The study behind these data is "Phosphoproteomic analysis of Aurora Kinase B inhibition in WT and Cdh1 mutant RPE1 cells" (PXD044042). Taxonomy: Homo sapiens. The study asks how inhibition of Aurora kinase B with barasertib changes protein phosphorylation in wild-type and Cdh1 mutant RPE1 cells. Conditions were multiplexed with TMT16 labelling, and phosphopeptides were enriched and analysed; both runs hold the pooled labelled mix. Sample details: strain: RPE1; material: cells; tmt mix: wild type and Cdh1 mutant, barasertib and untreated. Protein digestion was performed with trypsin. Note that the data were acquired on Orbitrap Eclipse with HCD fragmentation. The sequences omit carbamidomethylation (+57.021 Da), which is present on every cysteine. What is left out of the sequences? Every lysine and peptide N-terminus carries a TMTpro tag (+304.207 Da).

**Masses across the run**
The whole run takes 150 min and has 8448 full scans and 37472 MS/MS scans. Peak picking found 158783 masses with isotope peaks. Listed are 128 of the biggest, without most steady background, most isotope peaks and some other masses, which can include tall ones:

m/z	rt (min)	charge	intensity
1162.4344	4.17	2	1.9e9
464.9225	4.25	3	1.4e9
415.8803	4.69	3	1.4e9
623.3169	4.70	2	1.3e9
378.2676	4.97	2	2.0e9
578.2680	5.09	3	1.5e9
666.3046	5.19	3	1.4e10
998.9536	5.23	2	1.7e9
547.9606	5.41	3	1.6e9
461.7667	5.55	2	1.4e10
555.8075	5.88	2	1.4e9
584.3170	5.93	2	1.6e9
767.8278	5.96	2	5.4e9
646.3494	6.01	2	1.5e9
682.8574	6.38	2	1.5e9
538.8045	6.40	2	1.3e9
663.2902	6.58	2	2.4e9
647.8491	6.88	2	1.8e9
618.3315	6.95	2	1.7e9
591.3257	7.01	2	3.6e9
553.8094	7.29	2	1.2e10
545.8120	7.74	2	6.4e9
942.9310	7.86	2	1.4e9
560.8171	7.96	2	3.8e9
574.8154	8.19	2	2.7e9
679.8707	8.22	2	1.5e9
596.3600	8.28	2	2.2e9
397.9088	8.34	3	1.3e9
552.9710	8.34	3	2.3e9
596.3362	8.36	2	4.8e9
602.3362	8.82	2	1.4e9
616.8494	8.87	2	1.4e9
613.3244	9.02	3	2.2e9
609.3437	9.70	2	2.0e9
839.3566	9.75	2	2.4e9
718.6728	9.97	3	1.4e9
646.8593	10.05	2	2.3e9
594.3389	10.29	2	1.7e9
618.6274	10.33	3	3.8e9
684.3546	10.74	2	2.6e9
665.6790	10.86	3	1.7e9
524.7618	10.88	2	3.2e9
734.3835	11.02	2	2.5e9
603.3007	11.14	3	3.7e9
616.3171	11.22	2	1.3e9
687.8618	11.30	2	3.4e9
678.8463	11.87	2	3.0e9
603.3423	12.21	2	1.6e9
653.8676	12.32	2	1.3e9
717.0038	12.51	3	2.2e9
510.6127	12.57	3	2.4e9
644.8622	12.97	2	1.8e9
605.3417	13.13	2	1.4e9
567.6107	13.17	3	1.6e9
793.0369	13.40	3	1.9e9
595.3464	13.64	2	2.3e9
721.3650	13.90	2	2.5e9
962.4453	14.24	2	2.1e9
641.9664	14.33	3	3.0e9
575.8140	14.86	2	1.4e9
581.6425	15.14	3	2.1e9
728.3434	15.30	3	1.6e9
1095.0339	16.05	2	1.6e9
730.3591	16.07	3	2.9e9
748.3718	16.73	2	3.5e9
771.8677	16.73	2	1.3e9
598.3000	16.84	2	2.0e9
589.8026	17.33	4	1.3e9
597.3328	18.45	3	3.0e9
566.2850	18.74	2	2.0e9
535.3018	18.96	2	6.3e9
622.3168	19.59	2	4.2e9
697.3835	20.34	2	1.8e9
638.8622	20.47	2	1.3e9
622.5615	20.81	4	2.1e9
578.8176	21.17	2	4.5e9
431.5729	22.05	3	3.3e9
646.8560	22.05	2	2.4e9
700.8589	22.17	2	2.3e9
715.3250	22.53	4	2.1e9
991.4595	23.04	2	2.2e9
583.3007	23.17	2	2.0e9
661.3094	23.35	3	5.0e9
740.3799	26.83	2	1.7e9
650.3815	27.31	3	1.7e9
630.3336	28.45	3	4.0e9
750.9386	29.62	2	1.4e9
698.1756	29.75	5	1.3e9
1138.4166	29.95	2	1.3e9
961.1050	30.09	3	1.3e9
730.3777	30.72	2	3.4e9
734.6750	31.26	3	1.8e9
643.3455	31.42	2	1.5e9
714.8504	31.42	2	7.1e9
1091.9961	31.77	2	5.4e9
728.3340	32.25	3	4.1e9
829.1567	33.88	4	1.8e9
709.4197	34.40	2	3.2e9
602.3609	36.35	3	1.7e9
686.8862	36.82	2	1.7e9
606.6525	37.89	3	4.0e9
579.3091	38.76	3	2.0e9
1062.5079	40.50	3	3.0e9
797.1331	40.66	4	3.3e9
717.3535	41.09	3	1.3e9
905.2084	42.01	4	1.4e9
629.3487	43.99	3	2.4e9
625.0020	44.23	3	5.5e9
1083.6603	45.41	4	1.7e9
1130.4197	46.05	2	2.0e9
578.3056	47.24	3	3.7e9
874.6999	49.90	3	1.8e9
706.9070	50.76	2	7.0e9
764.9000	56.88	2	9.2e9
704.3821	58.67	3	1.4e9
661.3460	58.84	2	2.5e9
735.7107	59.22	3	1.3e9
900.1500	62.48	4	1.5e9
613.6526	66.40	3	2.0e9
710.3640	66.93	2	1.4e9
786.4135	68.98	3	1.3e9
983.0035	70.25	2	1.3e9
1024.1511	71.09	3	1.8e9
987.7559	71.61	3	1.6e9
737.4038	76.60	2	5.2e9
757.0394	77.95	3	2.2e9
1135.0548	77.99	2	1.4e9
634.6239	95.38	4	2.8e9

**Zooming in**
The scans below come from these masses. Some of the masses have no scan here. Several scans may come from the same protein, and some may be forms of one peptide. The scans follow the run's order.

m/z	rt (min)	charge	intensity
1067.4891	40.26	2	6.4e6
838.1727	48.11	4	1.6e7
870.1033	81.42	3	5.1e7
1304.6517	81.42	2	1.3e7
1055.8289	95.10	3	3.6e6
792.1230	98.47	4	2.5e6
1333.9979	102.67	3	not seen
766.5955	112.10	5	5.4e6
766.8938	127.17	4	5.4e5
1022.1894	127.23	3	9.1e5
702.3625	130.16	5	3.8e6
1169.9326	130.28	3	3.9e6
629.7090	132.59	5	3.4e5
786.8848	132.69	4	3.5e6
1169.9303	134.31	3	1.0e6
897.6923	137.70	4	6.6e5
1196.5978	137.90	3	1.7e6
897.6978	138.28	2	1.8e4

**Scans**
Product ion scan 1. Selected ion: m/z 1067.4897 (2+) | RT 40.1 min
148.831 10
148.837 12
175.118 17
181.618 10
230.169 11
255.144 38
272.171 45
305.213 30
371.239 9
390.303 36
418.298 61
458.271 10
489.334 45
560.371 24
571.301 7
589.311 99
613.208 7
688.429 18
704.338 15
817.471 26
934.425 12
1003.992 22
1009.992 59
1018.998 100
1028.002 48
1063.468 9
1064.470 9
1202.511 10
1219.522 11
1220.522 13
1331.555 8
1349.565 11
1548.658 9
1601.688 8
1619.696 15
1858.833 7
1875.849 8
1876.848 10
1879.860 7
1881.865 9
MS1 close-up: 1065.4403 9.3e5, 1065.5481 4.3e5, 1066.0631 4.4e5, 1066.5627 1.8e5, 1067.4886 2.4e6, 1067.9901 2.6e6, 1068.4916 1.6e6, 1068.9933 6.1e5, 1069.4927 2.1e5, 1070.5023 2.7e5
Proposed sequence: LAAQES[Phospho]SETEDMSVPR
P(correct): 0.50
Other contenders: LAAQESS[Phospho]ETEDMSVPR (prob. 0.45)
The site of the modification is ambiguous.
Protein: WASH complex subunit 2A (WASHC2A, Q641Q2)
Ions assigned under the best match:
175.12  y1 +R
272.17  y2 +P
371.24  y3 +V
458.27  y4 +S
589.31  y5 +M
704.34  y6 +D
934.43  y8 +TE
1063.47  y9 +E
418.30  b1 +L
489.33  b2 +A
560.37  b3 +A
688.43  b4 +Q
817.47  b5 +E
255.14  y2-NH3
571.30  y5-H2O
1219.52  y11-H3PO4
390.30  a1
305.21  tag ion
1064.47  y9 M+1
1220.52  y11-H3PO4 M+1

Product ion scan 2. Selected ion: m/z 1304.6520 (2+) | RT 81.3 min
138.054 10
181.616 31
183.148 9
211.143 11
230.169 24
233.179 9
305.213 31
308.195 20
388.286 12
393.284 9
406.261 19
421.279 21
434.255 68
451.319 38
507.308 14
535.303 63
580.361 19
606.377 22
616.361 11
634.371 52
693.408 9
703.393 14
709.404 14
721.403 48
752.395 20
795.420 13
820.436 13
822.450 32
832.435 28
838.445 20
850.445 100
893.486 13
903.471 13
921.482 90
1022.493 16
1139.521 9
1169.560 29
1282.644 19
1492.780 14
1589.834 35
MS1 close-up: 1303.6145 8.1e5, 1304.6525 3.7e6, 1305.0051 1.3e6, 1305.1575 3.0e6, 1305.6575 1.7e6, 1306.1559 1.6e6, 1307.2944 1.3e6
Proposed sequence: ETVSEAPPLLFS[Phospho]DEEEK
P(correct): 0.99
Protein: WASH complex subunit 2A (WASHC2A, Q641Q2) (or a close relative)
Ions assigned:
451.32  y1 +K
580.36  y2 +E
709.40  y3 +E
838.45  y4 +E
434.26  b1 +E
535.30  b2 +T
634.37  b3 +V
721.40  b4 +S
850.45  b5 +E
921.48  b6 +A
820.44  y4-H2O
1022.49  y6-H3PO4
1169.56  y7-H3PO4
1282.64  y8-H3PO4
1492.78  y10-H3PO4
1589.83  y11-H3PO4
795.42  y11-H3PO4^2
616.36  b3-H2O
703.39  b4-H2O
832.44  b5-H2O
903.47  b6-H2O
406.26  a1
507.31  a2
606.38  a3
693.41  a4
822.45  a5
893.49  a6
183.15  PL-CO internal
211.14  PL internal
308.20  PPL internal
421.28  PPLL internal
305.21  tag ion

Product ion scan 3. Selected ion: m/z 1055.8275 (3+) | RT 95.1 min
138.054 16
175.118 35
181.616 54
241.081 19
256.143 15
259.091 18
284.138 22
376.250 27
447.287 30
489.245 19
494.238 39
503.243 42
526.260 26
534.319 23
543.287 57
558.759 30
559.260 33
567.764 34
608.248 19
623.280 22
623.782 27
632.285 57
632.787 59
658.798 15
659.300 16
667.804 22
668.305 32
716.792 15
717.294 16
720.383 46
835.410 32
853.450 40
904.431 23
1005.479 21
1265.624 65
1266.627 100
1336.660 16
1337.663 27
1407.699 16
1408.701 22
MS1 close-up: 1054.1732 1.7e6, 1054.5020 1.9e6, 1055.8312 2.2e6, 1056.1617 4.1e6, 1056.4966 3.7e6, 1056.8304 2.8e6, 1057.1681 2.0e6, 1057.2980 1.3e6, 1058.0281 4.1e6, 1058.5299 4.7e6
Proposed sequence: AASGEDS[Phospho]TEEALAAAAAPWEGGPVPGVDR
P(correct): 0.80
Other contenders: AASGEDST[Phospho]EEALAAAAAPWEGGPVPGVDR (prob. 0.10)
The site of the modification is ambiguous.
Protein: WASH complex subunit 2A (WASHC2A, Q641Q2)
Ions assigned under the best match:
175.12  y1 +R
543.29  y5
853.45  y9
1265.62  y12 +PWE
1336.66  y13 +A
1407.70  y14 +A
376.25  b1 +A
447.29  b2 +A
534.32  b3 +S
720.38  b5 +GE
835.41  b6 +D
526.26  y5-NH3
904.43  b7-H3PO4
1005.48  b8-H3PO4
1266.63  y12 M+1
1408.70  y14 M+1

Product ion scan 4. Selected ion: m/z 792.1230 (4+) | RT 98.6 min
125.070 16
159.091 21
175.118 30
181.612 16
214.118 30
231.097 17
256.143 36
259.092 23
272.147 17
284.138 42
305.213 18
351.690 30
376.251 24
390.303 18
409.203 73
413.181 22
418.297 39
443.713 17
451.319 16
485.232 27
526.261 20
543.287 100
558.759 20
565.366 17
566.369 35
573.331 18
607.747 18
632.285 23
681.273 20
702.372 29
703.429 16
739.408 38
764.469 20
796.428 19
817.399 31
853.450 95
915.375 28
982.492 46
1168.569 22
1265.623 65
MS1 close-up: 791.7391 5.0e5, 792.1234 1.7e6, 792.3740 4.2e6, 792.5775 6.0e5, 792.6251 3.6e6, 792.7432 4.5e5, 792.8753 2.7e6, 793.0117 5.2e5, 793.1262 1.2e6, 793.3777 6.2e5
Proposed sequence: AAS[Phospho]GEDSTEEALAAAAAPWEGGPVPGVDR
P(correct): 0.90
Protein: WASH complex subunit 2A (WASHC2A, Q641Q2)
Ions assigned:
175.12  y1 +R
543.29  y5
272.15  y5^2
739.41  y7 +PV
796.43  y8 +G
853.45  y9 +G
982.49  y10 +E
1168.57  y11 +W
1265.62  y12 +P
376.25  b1 +A
915.38  b6
526.26  y5-NH3
573.33  b4-H3PO4
702.37  b5-H3PO4
817.40  b6-H3PO4
214.12  AAA internal
231.10  TE internal
256.14  PW-CO internal
259.09  EE internal
284.14  PW internal
413.18  PWE internal
159.09  W immonium
305.21  tag ion

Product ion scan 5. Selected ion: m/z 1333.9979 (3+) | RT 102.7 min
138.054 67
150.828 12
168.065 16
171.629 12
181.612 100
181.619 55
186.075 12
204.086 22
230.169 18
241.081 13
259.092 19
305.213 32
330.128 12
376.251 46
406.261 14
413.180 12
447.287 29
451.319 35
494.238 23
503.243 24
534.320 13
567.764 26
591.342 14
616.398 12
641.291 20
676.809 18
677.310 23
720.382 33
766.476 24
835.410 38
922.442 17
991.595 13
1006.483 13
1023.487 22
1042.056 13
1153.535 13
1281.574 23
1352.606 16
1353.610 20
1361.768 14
Proposed sequence: AASGEDSTEEALAAAAAPWEGGPVPGVDRS[Phospho]PFAK
P(correct): 0.90
Protein: WASH complex subunit 2A (WASHC2A, Q641Q2)
Ions assigned:
451.32  y1 +K
766.48  y4 +PFA
376.25  b1 +A
447.29  b2 +A
534.32  b3 +S
591.34  b4 +G
720.38  b5 +E
835.41  b6 +D
922.44  b7 +S
1023.49  b8 +T
1281.57  b10 +EE
1352.61  b11 +A
991.60  y6-H3PO4
330.13  EEA internal
413.18  PWE internal
305.21  tag ion
1353.61  b11 M+1

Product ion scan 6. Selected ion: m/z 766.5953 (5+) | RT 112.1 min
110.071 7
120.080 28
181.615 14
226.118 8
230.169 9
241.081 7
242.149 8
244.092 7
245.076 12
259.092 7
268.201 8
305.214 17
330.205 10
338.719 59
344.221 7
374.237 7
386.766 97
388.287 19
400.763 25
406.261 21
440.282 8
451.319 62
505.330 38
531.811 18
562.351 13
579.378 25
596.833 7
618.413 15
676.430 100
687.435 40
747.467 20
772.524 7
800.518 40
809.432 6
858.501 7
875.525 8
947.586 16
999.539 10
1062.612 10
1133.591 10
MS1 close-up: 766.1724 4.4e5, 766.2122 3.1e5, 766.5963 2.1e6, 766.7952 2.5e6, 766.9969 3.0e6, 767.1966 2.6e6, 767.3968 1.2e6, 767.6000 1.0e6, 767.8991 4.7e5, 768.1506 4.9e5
Proposed sequence: TVLS[Phospho]LFDEEEDKM[Oxidation]EDQNIIQAPQK
P(correct): 0.99
Protein: WASH complex subunit 2A (WASHC2A, Q641Q2) (or a close relative)
Ions assigned:
451.32  y1 +K
579.38  y2 +Q
676.43  y3 +P
338.72  y3^2
747.47  y4 +A
374.24  y4^2
875.53  y5 +Q
406.26  b1 +T
505.33  b2 +V
618.41  b3 +L
562.35  y2-NH3
330.21  y3-NH3^2
858.50  y5-NH3
687.44  b4-H3PO4
800.52  b5-H3PO4
947.59  b6-H3PO4
1062.61  b7-H3PO4
226.12  PQ internal
241.08  EE-H2O internal
242.15  IQ internal
244.09  DQ internal
245.08  DE internal
259.09  EE internal
120.08  F immonium
305.21  tag ion

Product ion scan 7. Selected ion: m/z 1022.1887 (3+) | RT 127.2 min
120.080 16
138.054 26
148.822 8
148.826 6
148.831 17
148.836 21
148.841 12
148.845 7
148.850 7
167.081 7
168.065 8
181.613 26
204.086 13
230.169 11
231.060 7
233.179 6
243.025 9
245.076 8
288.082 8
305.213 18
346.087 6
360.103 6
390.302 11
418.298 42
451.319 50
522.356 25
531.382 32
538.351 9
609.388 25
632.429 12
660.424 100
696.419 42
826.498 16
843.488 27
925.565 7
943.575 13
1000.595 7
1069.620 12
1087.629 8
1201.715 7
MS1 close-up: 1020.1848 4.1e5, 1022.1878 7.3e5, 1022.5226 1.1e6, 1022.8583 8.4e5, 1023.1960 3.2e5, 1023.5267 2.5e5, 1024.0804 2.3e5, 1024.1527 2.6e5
Proposed sequence: LLEPSVGSLFGDDEDDDLFSSAK
P(correct): 0.99
Protein: WASH complex subunit 2A (WASHC2A, Q641Q2) (or a close relative)
Ions assigned:
451.32  y1 +K
522.36  y2 +A
609.39  y3 +S
696.42  y4 +S
843.49  y5 +F
418.30  b1 +L
531.38  b2 +L
660.42  b3 +E
943.58  b6 +PSV
1000.60  b7 +G
1087.63  b8 +S
826.50  b5-H2O
925.57  b6-H2O
1069.62  b8-H2O
390.30  a1
632.43  a3
231.06  DD internal
245.08  DE internal
288.08  GDD internal
346.09  DDD internal
360.10  DDE internal
120.08  F immonium
305.21  tag ion

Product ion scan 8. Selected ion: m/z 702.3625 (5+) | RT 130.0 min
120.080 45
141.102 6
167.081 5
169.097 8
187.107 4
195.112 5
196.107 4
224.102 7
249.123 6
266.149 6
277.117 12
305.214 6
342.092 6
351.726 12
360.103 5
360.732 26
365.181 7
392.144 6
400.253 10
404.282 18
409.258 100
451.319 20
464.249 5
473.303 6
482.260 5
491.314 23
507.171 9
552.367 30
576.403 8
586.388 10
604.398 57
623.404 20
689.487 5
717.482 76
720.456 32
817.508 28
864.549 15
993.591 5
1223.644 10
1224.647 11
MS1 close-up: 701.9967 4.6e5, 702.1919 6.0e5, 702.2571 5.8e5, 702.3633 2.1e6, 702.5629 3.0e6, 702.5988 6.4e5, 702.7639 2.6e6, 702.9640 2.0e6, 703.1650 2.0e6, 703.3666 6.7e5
Proposed sequence: VSLLFEDDVDSGGSLFGS[Phospho]PPTSVPPATK
P(correct): 0.45
Other contenders: VSLLFEDDVDS[Phospho]GGSLFGSPPTSVPPATK (prob. 0.15); VSLLFEDDVDSGGSLFGSPPTS[Phospho]VPPATK (prob. 0.10); VSLLFEDDVDSGGS[Phospho]LFGSPPTSVPPATK (prob. 0.10); none of these (prob. 0.20)
The site of the modification is ambiguous.
Protein: WASH complex subunit 2A (WASHC2A, Q641Q2) (or a close relative)
Ions assigned under the best match:
451.32  y1 +K
552.37  y2 +T
623.40  y3 +A
720.46  y4 +P
360.73  y4^2
817.51  y5 +P
409.26  y5^2
404.28  b1 +V
491.31  b2 +S
604.40  b3 +L
717.48  b4 +L
864.55  b5 +F
993.59  b6 +E
1223.64  b8 +DD
351.73  y4-H2O^2
400.25  y5-H2O^2
473.30  b2-H2O
586.39  b3-H2O
576.40  a3
689.49  a4
141.10  PA-CO internal
169.10  PA internal
187.11  SV internal
195.11  PP internal
249.12  FE-CO internal
266.15  PPA internal
277.12  FE internal
342.09  EDD-H2O internal
360.10  EDD internal
392.14  FED internal
482.26  PPTSV internal
507.17  FEDD internal
120.08  F immonium
305.21  tag ion
1224.65  b8 M+1

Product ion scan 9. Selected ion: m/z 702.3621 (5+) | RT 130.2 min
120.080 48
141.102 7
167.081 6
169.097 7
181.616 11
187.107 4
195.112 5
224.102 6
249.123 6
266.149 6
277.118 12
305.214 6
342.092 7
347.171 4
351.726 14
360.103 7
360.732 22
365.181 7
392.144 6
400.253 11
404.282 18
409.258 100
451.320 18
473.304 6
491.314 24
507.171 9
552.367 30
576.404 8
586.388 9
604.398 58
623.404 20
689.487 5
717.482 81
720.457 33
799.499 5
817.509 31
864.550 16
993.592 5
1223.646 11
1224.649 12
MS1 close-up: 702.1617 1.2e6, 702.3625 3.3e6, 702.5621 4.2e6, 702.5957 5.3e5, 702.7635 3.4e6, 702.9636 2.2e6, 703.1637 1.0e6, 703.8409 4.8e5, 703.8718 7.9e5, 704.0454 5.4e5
Proposed sequence: VSLLFEDDVDSGGSLFGS[Phospho]PPTSVPPATK
P(correct): 0.45
Other contenders: VSLLFEDDVDSGGSLFGSPPTS[Phospho]VPPATK (prob. 0.15); VSLLFEDDVDS[Phospho]GGSLFGSPPTSVPPATK (prob. 0.10); VSLLFEDDVDSGGS[Phospho]LFGSPPTSVPPATK (prob. 0.10); none of these (prob. 0.20)
The site of the modification is ambiguous.
Protein: WASH complex subunit 2A (WASHC2A, Q641Q2) (or a close relative)
Ions assigned under the best match:
451.32  y1 +K
552.37  y2 +T
623.40  y3 +A
720.46  y4 +P
360.73  y4^2
817.51  y5 +P
409.26  y5^2
404.28  b1 +V
491.31  b2 +S
604.40  b3 +L
717.48  b4 +L
864.55  b5 +F
993.59  b6 +E
1223.65  b8 +DD
351.73  y4-H2O^2
799.50  y5-H2O
400.25  y5-H2O^2
473.30  b2-H2O
586.39  b3-H2O
576.40  a3
689.49  a4
141.10  PA-CO internal
169.10  PA internal
187.11  SV internal
195.11  PP internal
249.12  FE-CO internal
266.15  PPA internal
277.12  FE internal
342.09  EDD-H2O internal
360.10  EDD internal
392.14  FED internal
507.17  FEDD internal
120.08  F immonium
305.21  tag ion
1224.65  b8 M+1

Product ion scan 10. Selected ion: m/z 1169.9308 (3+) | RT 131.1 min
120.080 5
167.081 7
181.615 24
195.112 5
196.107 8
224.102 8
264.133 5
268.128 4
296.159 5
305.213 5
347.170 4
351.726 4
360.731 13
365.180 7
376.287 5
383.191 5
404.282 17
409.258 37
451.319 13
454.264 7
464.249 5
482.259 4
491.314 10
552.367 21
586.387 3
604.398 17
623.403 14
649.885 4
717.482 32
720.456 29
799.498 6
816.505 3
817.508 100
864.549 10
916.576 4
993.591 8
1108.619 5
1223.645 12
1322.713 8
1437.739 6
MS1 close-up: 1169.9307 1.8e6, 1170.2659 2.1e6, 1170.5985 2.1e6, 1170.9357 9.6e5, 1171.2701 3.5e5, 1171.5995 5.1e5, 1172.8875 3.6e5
Proposed sequence: VSLLFEDDVDSGGSLFGS[Phospho]PPTSVPPATK
P(correct): 0.65
Other contenders: VSLLFEDDVDSGGS[Phospho]LFGSPPTSVPPATK (prob. 0.15); VSLLFEDDVDS[Phospho]GGSLFGSPPTSVPPATK (prob. 0.15)
The site of the modification is ambiguous.
Protein: WASH complex subunit 2A (WASHC2A, Q641Q2) (or a close relative)
Ions assigned under the best match:
451.32  y1 +K
552.37  y2 +T
623.40  y3 +A
720.46  y4 +P
360.73  y4^2
817.51  y5 +P
409.26  y5^2
916.58  y6 +V
649.89  y10^2
404.28  b1 +V
491.31  b2 +S
604.40  b3 +L
717.48  b4 +L
864.55  b5 +F
993.59  b6 +E
1108.62  b7 +D
1223.65  b8 +D
1322.71  b9 +V
1437.74  b10 +D
351.73  y4-H2O^2
799.50  y5-H2O
586.39  b3-H2O
376.29  a1
195.11  PP internal
296.16  PPT internal
383.19  PPTS internal
482.26  PPTSV internal
120.08  F immonium
305.21  tag ion

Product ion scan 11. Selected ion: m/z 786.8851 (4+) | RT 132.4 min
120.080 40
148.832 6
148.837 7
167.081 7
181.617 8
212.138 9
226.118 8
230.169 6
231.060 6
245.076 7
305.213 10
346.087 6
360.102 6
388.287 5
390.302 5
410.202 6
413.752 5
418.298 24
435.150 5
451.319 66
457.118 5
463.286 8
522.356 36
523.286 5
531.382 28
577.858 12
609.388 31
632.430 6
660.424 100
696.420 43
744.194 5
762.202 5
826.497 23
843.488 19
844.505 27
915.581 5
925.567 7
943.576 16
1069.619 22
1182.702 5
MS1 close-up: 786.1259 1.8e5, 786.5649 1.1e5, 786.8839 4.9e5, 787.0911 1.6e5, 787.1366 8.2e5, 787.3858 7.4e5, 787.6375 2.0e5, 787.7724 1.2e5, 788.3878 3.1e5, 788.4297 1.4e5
Compared with scan 7, the neutral mass is about 79.97 Da heavier. Shared peaks include that scan's b2, b3, b6, y1, y2, y3, y4 and y5.
Proposed sequence: LLEPSVGS[Phospho]LFGDDEDDDLFSSAK
P(correct): 0.95
Protein: WASH complex subunit 2A (WASHC2A, Q641Q2) (or a close relative)
Ions assigned:
451.32  y1 +K
522.36  y2 +A
609.39  y3 +S
696.42  y4 +S
843.49  y5 +F
418.30  b1 +L
531.38  b2 +L
660.42  b3 +E
844.51  b5 +PS
943.58  b6 +V
826.50  b5-H2O
925.57  b6-H2O
1069.62  b8-H3PO4
1182.70  b9-H3PO4
390.30  a1
632.43  a3
915.58  a6
231.06  DD internal
245.08  DE internal
346.09  DDD internal
360.10  DDE internal
435.15  FGDD internal
120.08  F immonium
305.21  tag ion

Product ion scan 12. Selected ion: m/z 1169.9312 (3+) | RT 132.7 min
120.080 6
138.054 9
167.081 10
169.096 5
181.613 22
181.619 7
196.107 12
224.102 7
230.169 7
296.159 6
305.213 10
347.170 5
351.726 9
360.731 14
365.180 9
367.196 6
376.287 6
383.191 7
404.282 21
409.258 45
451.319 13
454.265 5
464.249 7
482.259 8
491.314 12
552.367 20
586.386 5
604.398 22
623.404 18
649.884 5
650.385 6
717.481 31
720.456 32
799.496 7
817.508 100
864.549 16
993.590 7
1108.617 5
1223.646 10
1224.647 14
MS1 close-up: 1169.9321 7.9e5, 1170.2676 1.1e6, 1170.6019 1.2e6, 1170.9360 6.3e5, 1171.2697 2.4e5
Proposed sequence: VSLLFEDDVDSGGSLFGS[Phospho]PPTSVPPATK
P(correct): 0.55
Other contenders: VSLLFEDDVDS[Phospho]GGSLFGSPPTSVPPATK (prob. 0.20); VSLLFEDDVDSGGS[Phospho]LFGSPPTSVPPATK (prob. 0.15)
The site of the modification is ambiguous.
Protein: WASH complex subunit 2A (WASHC2A, Q641Q2) (or a close relative)
Ions assigned under the best match:
451.32  y1 +K
552.37  y2 +T
623.40  y3 +A
720.46  y4 +P
360.73  y4^2
817.51  y5 +P
409.26  y5^2
649.88  y10^2
404.28  b1 +V
491.31  b2 +S
604.40  b3 +L
717.48  b4 +L
864.55  b5 +F
993.59  b6 +E
1108.62  b7 +D
1223.65  b8 +D
351.73  y4-H2O^2
799.50  y5-H2O
586.39  b3-H2O
376.29  a1
169.10  PA internal
296.16  PPT internal
367.20  PPAT internal
383.19  PPTS internal
482.26  PPTSV internal
120.08  F immonium
305.21  tag ion
650.39  y10^2 M+1
1224.65  b8 M+1

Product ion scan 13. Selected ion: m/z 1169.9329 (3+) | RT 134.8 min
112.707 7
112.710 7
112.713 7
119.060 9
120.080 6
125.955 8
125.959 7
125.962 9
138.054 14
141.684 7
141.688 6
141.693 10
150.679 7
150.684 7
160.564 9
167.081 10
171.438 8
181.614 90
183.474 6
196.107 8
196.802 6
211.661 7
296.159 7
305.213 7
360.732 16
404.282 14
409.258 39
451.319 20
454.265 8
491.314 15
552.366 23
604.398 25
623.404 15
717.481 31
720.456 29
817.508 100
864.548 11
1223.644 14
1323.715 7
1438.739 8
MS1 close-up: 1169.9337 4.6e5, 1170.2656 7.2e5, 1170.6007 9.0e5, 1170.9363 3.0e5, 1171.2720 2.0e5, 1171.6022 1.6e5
Proposed sequence: VSLLFEDDVDSGGSLFGS[Phospho]PPTSVPPATK
P(correct): 0.45
Other contenders: VSLLFEDDVDS[Phospho]GGSLFGSPPTSVPPATK (prob. 0.15); VSLLFEDDVDSGGSLFGSPPTS[Phospho]VPPATK (prob. 0.10); VSLLFEDDVDSGGS[Phospho]LFGSPPTSVPPATK (prob. 0.10); none of these (prob. 0.20)
The site of the modification is ambiguous.
Protein: WASH complex subunit 2A (WASHC2A, Q641Q2) (or a close relative), if the peptide is right
Ions assigned under the best match:
451.32  y1 +K
552.37  y2 +T
623.40  y3 +A
720.46  y4 +P
360.73  y4^2
817.51  y5 +P
409.26  y5^2
404.28  b1 +V
491.31  b2 +S
604.40  b3 +L
717.48  b4 +L
864.55  b5 +F
1223.64  b8 +EDD
296.16  PPT internal
120.08  F immonium
305.21  tag ion

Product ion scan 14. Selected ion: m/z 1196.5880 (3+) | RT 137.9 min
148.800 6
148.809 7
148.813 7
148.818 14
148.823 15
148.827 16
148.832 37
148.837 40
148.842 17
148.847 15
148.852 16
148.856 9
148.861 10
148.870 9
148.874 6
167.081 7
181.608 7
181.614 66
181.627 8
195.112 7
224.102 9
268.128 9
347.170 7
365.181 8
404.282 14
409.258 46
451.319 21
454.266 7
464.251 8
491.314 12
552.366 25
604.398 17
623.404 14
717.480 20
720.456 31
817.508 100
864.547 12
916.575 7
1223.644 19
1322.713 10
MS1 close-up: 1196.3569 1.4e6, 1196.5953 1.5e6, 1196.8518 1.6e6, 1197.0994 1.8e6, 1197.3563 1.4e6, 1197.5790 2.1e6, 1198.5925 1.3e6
Proposed sequence: VSLLFEDDVDS[Phospho]GGSLFGS[Phospho]PPTSVPPATK
P(correct): 0.20
Other contenders: VSLLFEDDVDSGGSLFGS[Phospho]PPTS[Phospho]VPPATK (prob. 0.20); VSLLFEDDVDSGGS[Phospho]LFGS[Phospho]PPTSVPPATK (prob. 0.15); VSLLFEDDVDSGGSLFGS[Phospho]PPT[Phospho]SVPPATK (prob. 0.10); none of these (prob. 0.35)
The site of the modification is ambiguous.
Protein: WASH complex subunit 2A (WASHC2A, Q641Q2) (or a close relative), if the peptide is right
Ions assigned under the best match:
451.32  y1 +K
552.37  y2 +T
623.40  y3 +A
720.46  y4 +P
817.51  y5 +P
409.26  y5^2
916.58  y6 +V
404.28  b1 +V
491.31  b2 +S
604.40  b3 +L
717.48  b4 +L
864.55  b5 +F
1223.64  b8 +EDD
1322.71  b9 +V
195.11  PP internal

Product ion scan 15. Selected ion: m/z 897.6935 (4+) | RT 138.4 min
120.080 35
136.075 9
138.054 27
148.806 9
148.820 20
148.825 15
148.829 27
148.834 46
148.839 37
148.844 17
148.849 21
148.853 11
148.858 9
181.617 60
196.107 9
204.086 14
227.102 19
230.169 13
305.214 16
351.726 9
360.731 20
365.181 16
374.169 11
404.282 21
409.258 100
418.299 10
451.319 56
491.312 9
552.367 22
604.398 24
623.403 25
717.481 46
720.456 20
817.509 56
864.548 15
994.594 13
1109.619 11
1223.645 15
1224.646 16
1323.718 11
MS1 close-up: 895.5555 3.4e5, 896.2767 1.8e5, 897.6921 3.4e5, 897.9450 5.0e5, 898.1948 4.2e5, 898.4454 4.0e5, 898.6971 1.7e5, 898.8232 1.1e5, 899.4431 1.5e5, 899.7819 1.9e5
Proposed sequence: VSLLFEDDVDSGGSLFGS[Phospho]PPTS[Phospho]VPPATK
P(correct): 0.25
Other contenders: VSLLFEDDVDS[Phospho]GGSLFGS[Phospho]PPTSVPPATK (prob. 0.15); VSLLFEDDVDSGGS[Phospho]LFGS[Phospho]PPTSVPPATK (prob. 0.15); VSLLFEDDVDSGGSLFGS[Phospho]PPT[Phospho]SVPPATK (prob. 0.10); none of these (prob. 0.35)
The site of the modification is ambiguous.
Protein: WASH complex subunit 2A (WASHC2A, Q641Q2) (or a close relative), if the peptide is right
Ions assigned under the best match:
451.32  y1 +K
552.37  y2 +T
623.40  y3 +A
720.46  y4 +P
360.73  y4^2
817.51  y5 +P
409.26  y5^2
404.28  b1 +V
491.31  b2 +S
604.40  b3 +L
717.48  b4 +L
864.55  b5 +F
1223.65  b8 +EDD
351.73  y4-H2O^2
120.08  F immonium
305.21  tag ion
1224.65  b8 M+1

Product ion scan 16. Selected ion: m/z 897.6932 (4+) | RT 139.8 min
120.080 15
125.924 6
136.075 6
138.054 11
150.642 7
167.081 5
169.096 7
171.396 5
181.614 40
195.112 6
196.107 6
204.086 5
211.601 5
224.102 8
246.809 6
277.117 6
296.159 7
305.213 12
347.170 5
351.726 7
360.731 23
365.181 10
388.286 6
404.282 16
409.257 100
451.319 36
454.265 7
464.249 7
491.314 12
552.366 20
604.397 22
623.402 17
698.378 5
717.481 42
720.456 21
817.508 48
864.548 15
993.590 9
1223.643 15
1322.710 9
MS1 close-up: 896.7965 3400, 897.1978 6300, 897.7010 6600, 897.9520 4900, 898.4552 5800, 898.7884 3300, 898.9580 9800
Proposed sequence: VSLLFEDDVDSGGSLFGS[Phospho]PPTS[Phospho]VPPATK
P(correct): 0.25
Other contenders: VSLLFEDDVDS[Phospho]GGSLFGS[Phospho]PPTSVPPATK (prob. 0.15); VSLLFEDDVDSGGS[Phospho]LFGS[Phospho]PPTSVPPATK (prob. 0.15); VSLLFEDDVDSGGSLFGS[Phospho]PPT[Phospho]SVPPATK (prob. 0.10); none of these (prob. 0.35)
The site of the modification is ambiguous.
Protein: WASH complex subunit 2A (WASHC2A, Q641Q2) (or a close relative), if the peptide is right
Ions assigned under the best match:
451.32  y1 +K
552.37  y2 +T
623.40  y3 +A
720.46  y4 +P
360.73  y4^2
817.51  y5 +P
409.26  y5^2
404.28  b1 +V
491.31  b2 +S
604.40  b3 +L
717.48  b4 +L
864.55  b5 +F
993.59  b6 +E
1223.64  b8 +DD
1322.71  b9 +V
351.73  y4-H2O^2
169.10  PA internal
195.11  PP internal
277.12  FE internal
296.16  PPT internal
120.08  F immonium
305.21  tag ion

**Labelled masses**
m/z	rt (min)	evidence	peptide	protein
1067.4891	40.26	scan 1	LAAQES[Phospho]SETEDMSVPR (site uncertain)	WASHC2A
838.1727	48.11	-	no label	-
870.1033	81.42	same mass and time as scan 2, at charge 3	ETVSEAPPLLFS[Phospho]DEEEK	WASHC2A (or a close relative)
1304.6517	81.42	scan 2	ETVSEAPPLLFS[Phospho]DEEEK	WASHC2A (or a close relative)
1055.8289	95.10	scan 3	AASGEDS[Phospho]TEEALAAAAAPWEGGPVPGVDR (site uncertain)	WASHC2A
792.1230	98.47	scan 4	AAS[Phospho]GEDSTEEALAAAAAPWEGGPVPGVDR	WASHC2A
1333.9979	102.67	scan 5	AASGEDSTEEALAAAAAPWEGGPVPGVDRS[Phospho]PFAK	WASHC2A
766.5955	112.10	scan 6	TVLS[Phospho]LFDEEEDKM[Oxidation]EDQNIIQAPQK	WASHC2A (or a close relative)
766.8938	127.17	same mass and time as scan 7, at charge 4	LLEPSVGSLFGDDEDDDLFSSAK	WASHC2A (or a close relative)
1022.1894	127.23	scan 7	LLEPSVGSLFGDDEDDDLFSSAK	WASHC2A (or a close relative)
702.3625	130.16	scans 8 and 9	VSLLFEDDVDSGGSLFGS[Phospho]PPTSVPPATK (site uncertain)	WASHC2A (or a close relative)
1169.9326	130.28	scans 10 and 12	VSLLFEDDVDSGGSLFGS[Phospho]PPTSVPPATK (site uncertain)	WASHC2A (or a close relative)
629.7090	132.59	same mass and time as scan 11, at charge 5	LLEPSVGS[Phospho]LFGDDEDDDLFSSAK	WASHC2A (or a close relative)
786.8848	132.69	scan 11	LLEPSVGS[Phospho]LFGDDEDDDLFSSAK	WASHC2A (or a close relative)
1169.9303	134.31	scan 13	VSLLFEDDVDSGGSLFGS[Phospho]PPTSVPPATK (only a guess)	WASHC2A (or a close relative), if the peptide is right
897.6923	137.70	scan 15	VSLLFEDDVDSGGSLFGS[Phospho]PPTS[Phospho]VPPATK (only a guess)	WASHC2A (or a close relative), if the peptide is right
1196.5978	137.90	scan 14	VSLLFEDDVDS[Phospho]GGSLFGS[Phospho]PPTSVPPATK (only a guess)	WASHC2A (or a close relative), if the peptide is right
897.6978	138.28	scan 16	VSLLFEDDVDSGGSLFGS[Phospho]PPTS[Phospho]VPPATK (only a guess)	WASHC2A (or a close relative), if the peptide is right

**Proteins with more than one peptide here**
- Scans 1, 2, 3, 4, 5, 6, 7, 8, 9, 10, 11 and 12: 7 peptides of WASH complex subunit 2A (WASHC2A, Q641Q2). These scans cover residues 687-714, 717-733, 799-822, 870-892, 1048-1063 and 1085-1118 of its 1341 residues. 4 of the peptides could also come from a close relative. Scans 13, 14, 15 and 16 may belong here too.